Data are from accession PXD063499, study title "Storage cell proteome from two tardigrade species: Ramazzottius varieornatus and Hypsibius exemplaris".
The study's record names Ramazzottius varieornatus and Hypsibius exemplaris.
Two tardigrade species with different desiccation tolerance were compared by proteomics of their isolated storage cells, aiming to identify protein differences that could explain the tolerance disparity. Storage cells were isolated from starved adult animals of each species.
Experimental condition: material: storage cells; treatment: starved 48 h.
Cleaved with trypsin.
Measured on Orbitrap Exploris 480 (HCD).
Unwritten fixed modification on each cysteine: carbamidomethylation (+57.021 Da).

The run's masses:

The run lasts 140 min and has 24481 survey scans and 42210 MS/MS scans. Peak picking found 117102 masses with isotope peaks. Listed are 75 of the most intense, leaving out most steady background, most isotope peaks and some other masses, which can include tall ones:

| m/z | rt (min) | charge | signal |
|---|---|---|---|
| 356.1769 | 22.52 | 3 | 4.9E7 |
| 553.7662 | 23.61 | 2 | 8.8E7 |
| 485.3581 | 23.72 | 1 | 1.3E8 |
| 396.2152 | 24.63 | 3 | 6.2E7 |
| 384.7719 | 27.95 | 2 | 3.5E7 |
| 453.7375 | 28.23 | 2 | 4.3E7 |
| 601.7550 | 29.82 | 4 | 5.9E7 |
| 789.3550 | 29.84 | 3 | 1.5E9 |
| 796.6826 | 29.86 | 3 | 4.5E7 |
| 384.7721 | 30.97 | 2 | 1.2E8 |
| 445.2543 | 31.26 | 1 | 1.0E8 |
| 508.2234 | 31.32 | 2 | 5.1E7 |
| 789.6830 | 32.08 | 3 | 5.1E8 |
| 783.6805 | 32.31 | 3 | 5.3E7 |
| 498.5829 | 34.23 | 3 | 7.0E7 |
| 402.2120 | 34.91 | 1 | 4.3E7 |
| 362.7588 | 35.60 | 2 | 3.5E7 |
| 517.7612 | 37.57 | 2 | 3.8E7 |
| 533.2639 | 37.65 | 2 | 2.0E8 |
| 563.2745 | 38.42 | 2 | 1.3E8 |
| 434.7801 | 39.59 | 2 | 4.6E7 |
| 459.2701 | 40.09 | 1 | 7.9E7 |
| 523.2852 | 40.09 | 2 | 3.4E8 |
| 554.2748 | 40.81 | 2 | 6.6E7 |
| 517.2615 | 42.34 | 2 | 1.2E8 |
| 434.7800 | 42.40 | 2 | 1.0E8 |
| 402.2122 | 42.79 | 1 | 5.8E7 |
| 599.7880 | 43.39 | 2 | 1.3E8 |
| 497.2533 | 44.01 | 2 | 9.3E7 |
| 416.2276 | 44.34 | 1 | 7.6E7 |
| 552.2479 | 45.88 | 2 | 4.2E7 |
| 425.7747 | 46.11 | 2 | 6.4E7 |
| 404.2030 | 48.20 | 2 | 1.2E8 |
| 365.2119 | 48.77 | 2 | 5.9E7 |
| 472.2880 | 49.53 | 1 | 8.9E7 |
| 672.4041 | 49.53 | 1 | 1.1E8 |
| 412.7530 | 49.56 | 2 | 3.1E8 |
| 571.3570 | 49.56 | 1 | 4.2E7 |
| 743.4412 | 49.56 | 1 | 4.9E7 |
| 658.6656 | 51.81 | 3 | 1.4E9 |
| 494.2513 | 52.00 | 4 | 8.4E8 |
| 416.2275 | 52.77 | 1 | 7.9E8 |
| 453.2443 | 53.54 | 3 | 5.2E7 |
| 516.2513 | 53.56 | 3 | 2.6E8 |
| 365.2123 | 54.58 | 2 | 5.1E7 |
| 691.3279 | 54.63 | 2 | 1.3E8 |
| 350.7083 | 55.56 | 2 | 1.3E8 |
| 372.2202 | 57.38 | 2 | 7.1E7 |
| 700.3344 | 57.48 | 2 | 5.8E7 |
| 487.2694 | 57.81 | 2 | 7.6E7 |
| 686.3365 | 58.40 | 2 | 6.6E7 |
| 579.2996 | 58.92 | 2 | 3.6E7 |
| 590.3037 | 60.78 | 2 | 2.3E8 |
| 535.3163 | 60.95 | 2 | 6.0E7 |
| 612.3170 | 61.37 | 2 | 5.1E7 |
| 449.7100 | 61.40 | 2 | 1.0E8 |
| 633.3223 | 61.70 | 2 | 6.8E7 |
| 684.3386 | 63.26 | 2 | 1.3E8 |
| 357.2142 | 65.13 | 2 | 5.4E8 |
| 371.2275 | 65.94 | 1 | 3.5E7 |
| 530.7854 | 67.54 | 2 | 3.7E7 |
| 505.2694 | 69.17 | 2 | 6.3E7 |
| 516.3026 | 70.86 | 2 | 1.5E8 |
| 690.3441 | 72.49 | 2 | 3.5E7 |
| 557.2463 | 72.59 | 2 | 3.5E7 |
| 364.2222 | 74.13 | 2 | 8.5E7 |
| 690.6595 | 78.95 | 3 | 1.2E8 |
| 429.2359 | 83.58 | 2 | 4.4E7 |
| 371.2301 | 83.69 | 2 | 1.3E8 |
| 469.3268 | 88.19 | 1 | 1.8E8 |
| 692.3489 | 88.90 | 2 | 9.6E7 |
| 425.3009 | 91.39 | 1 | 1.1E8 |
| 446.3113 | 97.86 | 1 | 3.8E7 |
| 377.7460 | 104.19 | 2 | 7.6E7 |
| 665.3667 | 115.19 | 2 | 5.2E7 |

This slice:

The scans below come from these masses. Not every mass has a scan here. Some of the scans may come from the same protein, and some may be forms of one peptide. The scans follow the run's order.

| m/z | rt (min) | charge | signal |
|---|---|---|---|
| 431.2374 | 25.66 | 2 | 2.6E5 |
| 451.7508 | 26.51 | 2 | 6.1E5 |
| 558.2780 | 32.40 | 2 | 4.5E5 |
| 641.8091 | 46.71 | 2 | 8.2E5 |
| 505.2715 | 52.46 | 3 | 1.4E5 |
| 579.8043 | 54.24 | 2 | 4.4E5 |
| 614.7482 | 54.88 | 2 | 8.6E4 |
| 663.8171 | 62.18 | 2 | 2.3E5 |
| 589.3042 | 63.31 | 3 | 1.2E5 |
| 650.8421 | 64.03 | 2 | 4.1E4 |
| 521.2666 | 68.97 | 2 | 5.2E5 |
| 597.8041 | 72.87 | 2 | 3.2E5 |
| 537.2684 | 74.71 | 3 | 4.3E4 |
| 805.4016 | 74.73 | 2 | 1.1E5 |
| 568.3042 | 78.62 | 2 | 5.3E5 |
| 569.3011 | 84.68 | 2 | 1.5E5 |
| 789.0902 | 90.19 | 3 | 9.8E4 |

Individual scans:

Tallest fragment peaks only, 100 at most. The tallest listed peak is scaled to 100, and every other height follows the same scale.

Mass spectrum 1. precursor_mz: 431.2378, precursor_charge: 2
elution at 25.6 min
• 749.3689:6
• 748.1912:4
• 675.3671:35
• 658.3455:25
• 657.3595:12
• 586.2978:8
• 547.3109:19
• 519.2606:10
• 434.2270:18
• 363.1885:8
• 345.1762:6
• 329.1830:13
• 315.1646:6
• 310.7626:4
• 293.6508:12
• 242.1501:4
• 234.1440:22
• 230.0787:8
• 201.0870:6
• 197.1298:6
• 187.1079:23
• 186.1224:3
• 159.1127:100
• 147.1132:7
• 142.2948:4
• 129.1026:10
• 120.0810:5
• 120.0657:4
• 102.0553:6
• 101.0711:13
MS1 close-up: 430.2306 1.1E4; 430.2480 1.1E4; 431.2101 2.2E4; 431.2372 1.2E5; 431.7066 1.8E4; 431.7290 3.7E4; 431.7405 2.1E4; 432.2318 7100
ID: SVQLAESK [0.98]
Protein: formyltetrahydrofolate dehydrogenase (BV898_07022, A0A1W0WUY6)
Interpreted peaks:
y(1)	147.1132
y(2)	234.1440
y(3)	363.1885
y(4)	434.2270
y(5)	547.3109
y(6)	675.3671
b(2)	187.1079
b(3)	315.1646
y(1)-H2O	129.1026
y(3)-H2O	345.1762
y(6)-H2O	657.3595
y(6)-NH3	658.3455
y(6)-H2O²⁺	329.1830
a(2)	159.1127
AE internal	201.0870
QL internal	242.1501
imm. Q	101.0711
imm. E	102.0553

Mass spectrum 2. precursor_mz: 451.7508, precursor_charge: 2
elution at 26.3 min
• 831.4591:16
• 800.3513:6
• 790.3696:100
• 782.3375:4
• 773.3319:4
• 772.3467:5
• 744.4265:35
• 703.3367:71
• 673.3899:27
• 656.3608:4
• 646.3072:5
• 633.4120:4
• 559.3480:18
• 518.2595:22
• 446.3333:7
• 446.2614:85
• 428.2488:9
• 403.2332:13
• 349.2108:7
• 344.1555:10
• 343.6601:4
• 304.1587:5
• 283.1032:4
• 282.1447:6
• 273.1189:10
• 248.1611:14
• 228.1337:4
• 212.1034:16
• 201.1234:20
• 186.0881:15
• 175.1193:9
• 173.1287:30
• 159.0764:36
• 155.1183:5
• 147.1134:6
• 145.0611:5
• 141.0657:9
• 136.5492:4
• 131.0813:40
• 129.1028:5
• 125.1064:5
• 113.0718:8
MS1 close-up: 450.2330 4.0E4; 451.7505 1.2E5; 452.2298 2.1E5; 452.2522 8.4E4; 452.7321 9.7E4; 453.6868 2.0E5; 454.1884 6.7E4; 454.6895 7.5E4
ID: ASANIPTTK [0.99]
Protein: Probable methylmalonate-semialdehyde/malonate-semialdehyde dehydrogenase [acylating], mitochondrial (BV898_15047, A0A9X6NBU1)
Interpreted peaks:
y(1)	147.1134
y(2)	248.1611
y(3)	349.2108
y(4)	446.2614
y(5)	559.3480
y(6)	673.3899
y(7)	744.4265
y(8)	831.4591
b(2)	159.0764
b(4)	344.1555
y(1)-H2O	129.1028
y(4)-H2O	428.2488
y(6)-NH3	656.3608
b(2)-H2O	141.0657
b(3)-H2O	212.1034
a(2)	131.0813
AN internal	186.0881
NI internal	228.1337
SAN internal	273.1189

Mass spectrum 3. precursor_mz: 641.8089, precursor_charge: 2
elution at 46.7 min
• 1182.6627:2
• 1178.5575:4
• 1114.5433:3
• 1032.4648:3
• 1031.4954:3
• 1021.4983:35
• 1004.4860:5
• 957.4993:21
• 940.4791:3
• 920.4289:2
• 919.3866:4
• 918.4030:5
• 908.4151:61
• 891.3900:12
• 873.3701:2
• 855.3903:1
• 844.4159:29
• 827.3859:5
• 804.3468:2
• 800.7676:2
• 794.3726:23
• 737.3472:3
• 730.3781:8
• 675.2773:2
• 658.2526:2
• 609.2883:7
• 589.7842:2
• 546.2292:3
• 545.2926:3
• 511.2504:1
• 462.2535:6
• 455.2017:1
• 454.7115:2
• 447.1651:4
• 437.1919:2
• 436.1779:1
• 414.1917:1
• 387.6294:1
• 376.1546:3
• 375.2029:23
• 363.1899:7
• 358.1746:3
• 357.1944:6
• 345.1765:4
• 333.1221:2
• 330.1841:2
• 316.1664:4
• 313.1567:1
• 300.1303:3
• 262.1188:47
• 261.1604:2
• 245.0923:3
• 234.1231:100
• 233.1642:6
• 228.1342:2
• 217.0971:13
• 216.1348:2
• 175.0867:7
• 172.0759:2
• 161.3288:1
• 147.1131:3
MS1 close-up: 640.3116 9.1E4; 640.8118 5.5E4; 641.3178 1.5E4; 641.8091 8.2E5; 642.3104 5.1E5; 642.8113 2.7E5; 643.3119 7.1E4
ID: NFINGQM[+15.9949]VESK [0.99]
Protein: Probable methylmalonate-semialdehyde/malonate-semialdehyde dehydrogenase [acylating], mitochondrial (BV898_15047, A0A9X6NBU1)
Interpreted peaks:
y(1)	147.1131
y(3)	363.1899
y(4)	462.2535
y(5)	609.2883
y(6)	737.3472
y(7)	794.3726
y(8)	908.4151
y(8)²⁺	454.7115
y(9)	1021.4983
y(9)²⁺	511.2504
b(2)	262.1188
b(3)	375.2029
b(8)	920.4289
y(2)-H2O	216.1348
y(3)-H2O	345.1765
y(5)-CH4SO	545.2926
y(7)-CH4SO	730.3781
y(8)-CH4SO	844.4159
y(8)-NH3	891.3900
y(9)-CH4SO	957.4993
b(2)-NH3	245.0923
b(3)-H2O	357.1944
b(3)-NH3	358.1746
a(2)	234.1231
IN internal	228.1342
FI-CO internal	233.1642
FI internal	261.1604
NGQ internal	300.1303
GQM[+15.9949] internal	333.1221
M[+15.9949]VE internal	376.1546
NGQM[+15.9949] internal	447.1651

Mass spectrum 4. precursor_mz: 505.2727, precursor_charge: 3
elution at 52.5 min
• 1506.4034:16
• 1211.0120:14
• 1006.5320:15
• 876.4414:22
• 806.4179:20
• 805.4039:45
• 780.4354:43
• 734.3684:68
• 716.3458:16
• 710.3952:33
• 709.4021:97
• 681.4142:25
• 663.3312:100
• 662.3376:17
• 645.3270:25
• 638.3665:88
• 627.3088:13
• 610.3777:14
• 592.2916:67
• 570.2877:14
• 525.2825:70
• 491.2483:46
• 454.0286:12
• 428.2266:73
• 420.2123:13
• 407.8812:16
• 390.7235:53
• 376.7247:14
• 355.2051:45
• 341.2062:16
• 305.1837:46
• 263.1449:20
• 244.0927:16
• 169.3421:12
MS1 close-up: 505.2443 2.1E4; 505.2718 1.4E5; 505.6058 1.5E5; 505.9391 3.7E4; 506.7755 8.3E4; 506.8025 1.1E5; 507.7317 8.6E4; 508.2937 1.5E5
ID: GRVDPLAAAATADGTK [0.99]
Protein: formyltetrahydrofolate dehydrogenase (BV898_07022, A0A1W0WUY6)
Interpreted peaks:
y(3)	305.1837
y(4)	420.2123
y(5)	491.2483
y(6)	592.2916
y(7)	663.3312
y(8)	734.3684
y(9)	805.4039
y(10)	876.4414
b(4)	428.2266
b(5)	525.2825
b(5)²⁺	263.1449
b(6)	638.3665
b(7)	709.4021
b(7)²⁺	355.2051
b(8)	780.4354
b(8)²⁺	390.7235
y(7)-H2O	645.3270
y(8)-H2O	716.3458
b(11)-NH3	1006.5320
ADG internal	244.0927

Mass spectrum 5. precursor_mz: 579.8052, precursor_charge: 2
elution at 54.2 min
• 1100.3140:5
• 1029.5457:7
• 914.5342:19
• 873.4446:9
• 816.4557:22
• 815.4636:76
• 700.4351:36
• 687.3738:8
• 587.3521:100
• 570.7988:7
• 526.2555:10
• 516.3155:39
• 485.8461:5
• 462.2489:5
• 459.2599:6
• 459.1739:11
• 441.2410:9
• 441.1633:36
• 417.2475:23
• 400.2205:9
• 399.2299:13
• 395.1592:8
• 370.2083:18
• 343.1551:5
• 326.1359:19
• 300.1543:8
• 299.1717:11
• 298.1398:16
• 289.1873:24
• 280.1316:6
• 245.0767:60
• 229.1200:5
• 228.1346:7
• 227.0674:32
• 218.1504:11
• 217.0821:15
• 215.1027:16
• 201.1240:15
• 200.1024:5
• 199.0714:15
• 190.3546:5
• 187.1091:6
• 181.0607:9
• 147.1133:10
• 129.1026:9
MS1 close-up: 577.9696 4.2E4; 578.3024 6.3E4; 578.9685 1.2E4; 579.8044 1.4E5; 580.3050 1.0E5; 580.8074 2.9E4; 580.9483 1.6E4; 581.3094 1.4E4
ID: EDVDIAVQAAK [0.99]
Protein: formyltetrahydrofolate dehydrogenase (BV898_07022, A0A1W0WUY6)
Interpreted peaks:
y(1)	147.1133
y(2)	218.1504
y(3)	289.1873
y(4)	417.2475
y(5)	516.3155
y(6)	587.3521
y(7)	700.4351
y(8)	815.4636
y(9)	914.5342
b(2)	245.0767
b(4)	459.1739
y(1)-H2O	129.1026
y(2)-NH3	201.1240
y(4)-NH3	400.2205
y(8)-H2O²⁺	399.2299
b(2)-H2O	227.0674
b(3)-H2O	326.1359
b(4)-H2O	441.1633
a(2)	217.0821
precursor-H2O²⁺	570.7988
DV-CO internal	187.1091
QA internal	200.1024
DV internal	215.1027
VQ internal	228.1346
DI internal	229.1200
AVQ internal	299.1717
DIA internal	300.1543
AVQA internal	370.2083

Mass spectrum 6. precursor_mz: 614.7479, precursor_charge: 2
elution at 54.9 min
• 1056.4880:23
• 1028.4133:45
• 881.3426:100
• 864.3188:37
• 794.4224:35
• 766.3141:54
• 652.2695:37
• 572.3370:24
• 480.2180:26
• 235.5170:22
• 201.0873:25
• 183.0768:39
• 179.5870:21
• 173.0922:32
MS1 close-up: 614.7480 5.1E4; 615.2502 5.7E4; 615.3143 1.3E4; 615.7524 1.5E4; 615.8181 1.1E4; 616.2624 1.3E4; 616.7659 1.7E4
ID: EAFDNGDW[+31.9898]SR [0.85]
Protein: formyltetrahydrofolate dehydrogenase (BV898_07022, A0A1W0WUY6)
Interpreted peaks:
y(3)	480.2180
y(5)	652.2695
y(6)	766.3141
y(7)	881.3426
y(8)	1028.4133
b(2)	201.0873
y(7)-NH3	864.3188
b(2)-H2O	183.0768
a(2)	173.0922

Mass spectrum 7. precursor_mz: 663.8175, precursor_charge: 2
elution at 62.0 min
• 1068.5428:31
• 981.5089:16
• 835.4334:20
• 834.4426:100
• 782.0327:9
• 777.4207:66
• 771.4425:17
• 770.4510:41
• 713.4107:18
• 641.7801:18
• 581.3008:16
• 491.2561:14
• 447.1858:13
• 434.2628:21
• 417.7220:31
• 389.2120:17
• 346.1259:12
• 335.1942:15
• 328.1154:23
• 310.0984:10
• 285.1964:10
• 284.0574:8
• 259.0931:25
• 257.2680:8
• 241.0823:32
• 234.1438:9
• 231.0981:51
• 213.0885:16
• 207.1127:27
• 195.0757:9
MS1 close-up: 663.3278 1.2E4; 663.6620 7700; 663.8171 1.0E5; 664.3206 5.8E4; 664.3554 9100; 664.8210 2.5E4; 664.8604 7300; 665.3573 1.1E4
ID: EESFGPVM[+15.9949]VTSK [0.99]
Protein: formyltetrahydrofolate dehydrogenase (BV898_07022, A0A1W0WUY6)
Interpreted peaks:
y(2)	234.1438
y(3)	335.1942
y(4)	434.2628
y(5)	581.3008
y(7)	777.4207
y(7)²⁺	389.2120
y(8)	834.4426
y(8)²⁺	417.7220
y(9)	981.5089
y(9)²⁺	491.2561
y(10)	1068.5428
b(2)	259.0931
b(3)	346.1259
b(2)-H2O	241.0823
b(3)-H2O	328.1154
a(2)	231.0981

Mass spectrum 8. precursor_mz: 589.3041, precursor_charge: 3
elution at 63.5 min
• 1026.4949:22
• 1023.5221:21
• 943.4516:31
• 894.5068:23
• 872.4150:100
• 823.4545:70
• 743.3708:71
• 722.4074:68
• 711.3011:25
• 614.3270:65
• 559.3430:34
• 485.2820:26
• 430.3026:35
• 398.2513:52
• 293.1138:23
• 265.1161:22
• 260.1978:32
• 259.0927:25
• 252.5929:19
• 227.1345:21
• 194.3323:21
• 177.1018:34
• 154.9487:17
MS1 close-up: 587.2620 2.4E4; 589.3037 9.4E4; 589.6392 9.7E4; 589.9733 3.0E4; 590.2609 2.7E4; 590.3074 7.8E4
ID: RIQSEEEATYEGILK [0.99]
Protein: formyltetrahydrofolate dehydrogenase (BV898_07022, A0A1W0WUY6)
Interpreted peaks:
y(2)	260.1978
y(4)	430.3026
y(5)	559.3430
y(6)	722.4074
y(7)	823.4545
y(8)	894.5068
y(9)	1023.5221
b(3)	398.2513
b(4)	485.2820
b(5)	614.3270
b(6)	743.3708
b(7)	872.4150
b(8)	943.4516
b(9)-H2O	1026.4949
EE internal	259.0927
TY internal	265.1161
YE internal	293.1138

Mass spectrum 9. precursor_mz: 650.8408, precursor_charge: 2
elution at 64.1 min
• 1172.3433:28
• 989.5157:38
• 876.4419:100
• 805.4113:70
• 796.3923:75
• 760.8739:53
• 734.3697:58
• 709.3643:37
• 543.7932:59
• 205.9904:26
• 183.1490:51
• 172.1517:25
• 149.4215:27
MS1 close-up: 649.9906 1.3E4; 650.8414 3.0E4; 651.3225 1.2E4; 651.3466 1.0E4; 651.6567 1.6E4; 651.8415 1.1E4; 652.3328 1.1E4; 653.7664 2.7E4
Relative to scan 4, the neutral mass is about 213.13 Da lighter. Recurring here: that scan's y(8), y(9) and y(10).
ID: VDPLAAAATADGTK [0.90]
Protein: formyltetrahydrofolate dehydrogenase (BV898_07022, A0A1W0WUY6)
Interpreted peaks:
y(8)	734.3697
y(9)	805.4113
y(10)	876.4419
y(11)	989.5157
y(12)²⁺	543.7932

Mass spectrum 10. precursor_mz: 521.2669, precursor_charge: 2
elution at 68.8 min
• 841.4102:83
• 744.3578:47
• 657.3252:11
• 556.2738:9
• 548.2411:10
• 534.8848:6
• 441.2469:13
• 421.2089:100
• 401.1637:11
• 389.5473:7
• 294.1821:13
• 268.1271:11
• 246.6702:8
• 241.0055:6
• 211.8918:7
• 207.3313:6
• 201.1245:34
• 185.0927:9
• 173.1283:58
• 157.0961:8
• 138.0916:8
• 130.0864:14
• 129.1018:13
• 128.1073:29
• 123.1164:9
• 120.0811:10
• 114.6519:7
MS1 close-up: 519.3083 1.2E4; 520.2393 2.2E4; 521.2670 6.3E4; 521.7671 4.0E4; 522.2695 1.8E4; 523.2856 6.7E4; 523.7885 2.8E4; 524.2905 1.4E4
ID: VTPSTDFFK [0.99]
Protein: formyltetrahydrofolate dehydrogenase (BV898_07022, A0A1W0WUY6)
Interpreted peaks:
y(2)	294.1821
y(3)	441.2469
y(4)	556.2738
y(5)	657.3252
y(6)	744.3578
y(7)	841.4102
y(7)²⁺	421.2089
b(2)	201.1245
y(1)-H2O	129.1018
y(1)-NH3	130.0864
a(2)	173.1283
PS-CO internal	157.0961
PS internal	185.0927
imm. F	120.0811

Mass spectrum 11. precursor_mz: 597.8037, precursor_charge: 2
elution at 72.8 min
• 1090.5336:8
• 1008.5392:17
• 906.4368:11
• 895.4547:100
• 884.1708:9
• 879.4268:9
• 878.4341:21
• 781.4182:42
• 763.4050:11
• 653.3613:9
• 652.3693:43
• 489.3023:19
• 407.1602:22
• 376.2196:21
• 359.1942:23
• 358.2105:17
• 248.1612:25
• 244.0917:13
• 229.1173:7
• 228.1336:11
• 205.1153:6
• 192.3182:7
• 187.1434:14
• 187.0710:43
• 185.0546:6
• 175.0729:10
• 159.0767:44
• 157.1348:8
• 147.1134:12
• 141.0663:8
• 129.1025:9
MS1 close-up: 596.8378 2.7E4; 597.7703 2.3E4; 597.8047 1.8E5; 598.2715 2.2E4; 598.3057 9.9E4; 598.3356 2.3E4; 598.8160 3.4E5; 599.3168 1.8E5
ID: DAINEYLQTK [0.99]
Protein: formyltetrahydrofolate dehydrogenase (BV898_07022, A0A1W0WUY6)
Interpreted peaks:
y(1)	147.1134
y(2)	248.1612
y(3)	376.2196
y(4)	489.3023
y(5)	652.3693
y(6)	781.4182
y(7)	895.4547
y(8)	1008.5392
b(2)	187.0710
y(1)-H2O	129.1025
y(3)-H2O	358.2105
y(3)-NH3	359.1942
y(6)-H2O	763.4050
y(7)-NH3	878.4341
a(2)	159.0767
IN internal	228.1336
NE internal	244.0917
NEY internal	407.1602

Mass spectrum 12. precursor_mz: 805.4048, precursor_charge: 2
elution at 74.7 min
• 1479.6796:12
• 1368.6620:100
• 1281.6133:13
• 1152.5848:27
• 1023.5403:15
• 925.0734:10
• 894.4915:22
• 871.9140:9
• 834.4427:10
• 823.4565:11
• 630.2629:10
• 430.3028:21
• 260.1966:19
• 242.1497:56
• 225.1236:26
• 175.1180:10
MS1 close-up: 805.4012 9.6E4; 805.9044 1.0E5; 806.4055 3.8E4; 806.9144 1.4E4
Compared with scan 8, the neutral mass is about 156.10 Da lighter. Recurring here: scan 8's y(2), y(4), y(7), y(8) and y(9). Moved by the same mass: that scan's b(3) to 242.1497 (b(2) here).
ID: IQSEEEATYEGILK [0.99]
Protein: formyltetrahydrofolate dehydrogenase (BV898_07022, A0A1W0WUY6)
Interpreted peaks:
y(2)	260.1966
y(4)	430.3028
y(7)	823.4565
y(8)	894.4915
y(9)	1023.5403
y(10)	1152.5848
y(11)	1281.6133
y(12)	1368.6620
b(2)	242.1497
y(13)-NH3	1479.6796
b(2)-NH3	225.1236

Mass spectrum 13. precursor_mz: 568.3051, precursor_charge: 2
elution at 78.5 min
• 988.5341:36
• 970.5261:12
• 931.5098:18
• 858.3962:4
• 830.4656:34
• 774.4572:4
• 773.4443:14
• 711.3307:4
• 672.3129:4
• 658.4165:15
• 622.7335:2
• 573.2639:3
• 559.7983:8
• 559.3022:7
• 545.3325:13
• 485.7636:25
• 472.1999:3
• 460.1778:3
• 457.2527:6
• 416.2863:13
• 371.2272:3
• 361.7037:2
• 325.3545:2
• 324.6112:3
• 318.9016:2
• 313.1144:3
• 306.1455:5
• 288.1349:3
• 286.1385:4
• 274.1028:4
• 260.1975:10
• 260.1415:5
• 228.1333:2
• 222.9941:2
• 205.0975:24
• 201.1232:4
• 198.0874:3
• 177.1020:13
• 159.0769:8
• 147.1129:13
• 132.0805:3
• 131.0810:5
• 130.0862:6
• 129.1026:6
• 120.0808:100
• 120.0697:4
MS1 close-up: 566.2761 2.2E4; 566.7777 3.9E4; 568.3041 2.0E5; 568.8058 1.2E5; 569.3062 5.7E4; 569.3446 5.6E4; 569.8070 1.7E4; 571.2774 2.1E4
ID: FGTGDIEGVIK [0.99]
Protein: formyltetrahydrofolate dehydrogenase (BV898_07022, A0A1W0WUY6)
Interpreted peaks:
y(1)	147.1129
y(2)	260.1975
y(4)	416.2863
y(5)	545.3325
y(6)	658.4165
y(7)	773.4443
y(8)	830.4656
y(9)	931.5098
y(10)	988.5341
b(2)	205.0975
b(3)	306.1455
y(1)-H2O	129.1026
y(1)-NH3	130.0862
y(9)-H2O²⁺	457.2527
y(10)-H2O	970.5261
y(10)-H2O²⁺	485.7636
b(3)-H2O	288.1349
b(5)-H2O	460.1778
b(6)-H2O	573.2639
b(9)-H2O	858.3962
a(2)	177.1020
precursor-H2O²⁺	559.3022
precursor-NH3²⁺	559.7983
GT-CO internal	131.0810
GT internal	159.0769
TGD internal	274.1028
GDI internal	286.1385
imm. F	120.0808

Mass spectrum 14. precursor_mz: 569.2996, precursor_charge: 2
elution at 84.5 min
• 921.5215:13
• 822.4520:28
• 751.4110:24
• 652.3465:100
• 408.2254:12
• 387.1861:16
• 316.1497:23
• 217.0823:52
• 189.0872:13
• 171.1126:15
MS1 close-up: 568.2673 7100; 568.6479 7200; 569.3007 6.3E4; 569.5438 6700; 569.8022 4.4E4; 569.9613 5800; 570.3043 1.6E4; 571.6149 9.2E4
ID: TDVAVPFGGFK [0.99]
Protein: formyltetrahydrofolate dehydrogenase (BV898_07022, A0A1W0WUY6)
Interpreted peaks:
y(4)	408.2254
y(6)	652.3465
y(7)	751.4110
y(8)	822.4520
y(9)	921.5215
b(2)	217.0823
b(3)	316.1497
b(4)	387.1861
a(2)	189.0872
VA internal	171.1126

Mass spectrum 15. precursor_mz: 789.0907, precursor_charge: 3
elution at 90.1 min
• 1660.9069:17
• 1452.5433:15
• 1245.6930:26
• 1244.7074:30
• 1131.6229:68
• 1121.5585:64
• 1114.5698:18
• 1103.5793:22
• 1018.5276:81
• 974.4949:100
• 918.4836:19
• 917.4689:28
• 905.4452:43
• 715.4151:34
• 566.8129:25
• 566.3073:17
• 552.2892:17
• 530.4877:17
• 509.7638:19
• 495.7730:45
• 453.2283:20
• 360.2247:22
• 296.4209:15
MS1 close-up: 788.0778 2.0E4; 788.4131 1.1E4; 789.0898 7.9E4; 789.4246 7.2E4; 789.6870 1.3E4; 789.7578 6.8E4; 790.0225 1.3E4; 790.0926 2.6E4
ID: TPAVIHDNGILLFGSDGQAVNVK [0.90]
Protein: formyltetrahydrofolate dehydrogenase (BV898_07022, A0A1W0WUY6)
Interpreted peaks:
y(3)	360.2247
y(7)	715.4151
y(9)	917.4689
y(10)	974.4949
y(11)	1121.5585
b(9)	905.4452
b(9)²⁺	453.2283
b(10)	1018.5276
b(10)²⁺	509.7638
b(11)	1131.6229
b(11)²⁺	566.3073
b(12)	1244.7074
b(18)²⁺	918.4836
b(11)-NH3	1114.5698

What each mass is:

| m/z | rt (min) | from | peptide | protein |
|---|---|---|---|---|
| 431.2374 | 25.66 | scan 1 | SVQLAESK | formyltetrahydrofolate dehydrogenase (A0A1W0WUY6) |
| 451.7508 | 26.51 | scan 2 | ASANIPTTK | Probable methylmalonate-semialdehyde/malonate-semialdehyde dehydrogenase [acylating], mitochondrial (A0A9X6NBU1) |
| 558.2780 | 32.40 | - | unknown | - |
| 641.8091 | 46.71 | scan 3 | NFINGQM[+15.9949]VESK | Probable methylmalonate-semialdehyde/malonate-semialdehyde dehydrogenase [acylating], mitochondrial (A0A9X6NBU1) |
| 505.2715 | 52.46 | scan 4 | GRVDPLAAAATADGTK | formyltetrahydrofolate dehydrogenase (A0A1W0WUY6) |
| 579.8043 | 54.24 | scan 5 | EDVDIAVQAAK | formyltetrahydrofolate dehydrogenase (A0A1W0WUY6) |
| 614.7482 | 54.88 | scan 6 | EAFDNGDW[+31.9898]SR | formyltetrahydrofolate dehydrogenase (A0A1W0WUY6) |
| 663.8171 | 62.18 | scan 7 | EESFGPVM[+15.9949]VTSK | formyltetrahydrofolate dehydrogenase (A0A1W0WUY6) |
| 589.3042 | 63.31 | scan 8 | RIQSEEEATYEGILK | formyltetrahydrofolate dehydrogenase (A0A1W0WUY6) |
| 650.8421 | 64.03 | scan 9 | VDPLAAAATADGTK | formyltetrahydrofolate dehydrogenase (A0A1W0WUY6) |
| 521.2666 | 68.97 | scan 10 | VTPSTDFFK | formyltetrahydrofolate dehydrogenase (A0A1W0WUY6) |
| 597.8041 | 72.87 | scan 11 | DAINEYLQTK | formyltetrahydrofolate dehydrogenase (A0A1W0WUY6) |
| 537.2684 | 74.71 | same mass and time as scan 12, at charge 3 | IQSEEEATYEGILK | formyltetrahydrofolate dehydrogenase (A0A1W0WUY6) |
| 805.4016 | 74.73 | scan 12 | IQSEEEATYEGILK | formyltetrahydrofolate dehydrogenase (A0A1W0WUY6) |
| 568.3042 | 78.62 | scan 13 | FGTGDIEGVIK | formyltetrahydrofolate dehydrogenase (A0A1W0WUY6) |
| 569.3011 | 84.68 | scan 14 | TDVAVPFGGFK | formyltetrahydrofolate dehydrogenase (A0A1W0WUY6) |
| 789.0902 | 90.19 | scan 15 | TPAVIHDNGILLFGSDGQAVNVK | formyltetrahydrofolate dehydrogenase (A0A1W0WUY6) |

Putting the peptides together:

- Scans 1, 4, 5, 6, 7, 8, 9, 10, 11, 12, 13, 14 and 15: 13 peptides of formyltetrahydrofolate dehydrogenase (BV898_07022, A0A1W0WUY6). These scans cover residues 74-89, 229-243, 297-327, 377-385, 493-513, 837-859, 900-910 and 921-930 of its 936 residues.
- Scans 2 and 3: 2 peptides of Probable methylmalonate-semialdehyde/malonate-semialdehyde dehydrogenase [acylating], mitochondrial (BV898_15047, A0A9X6NBU1). These scans cover residues 26-45 of its 527 residues.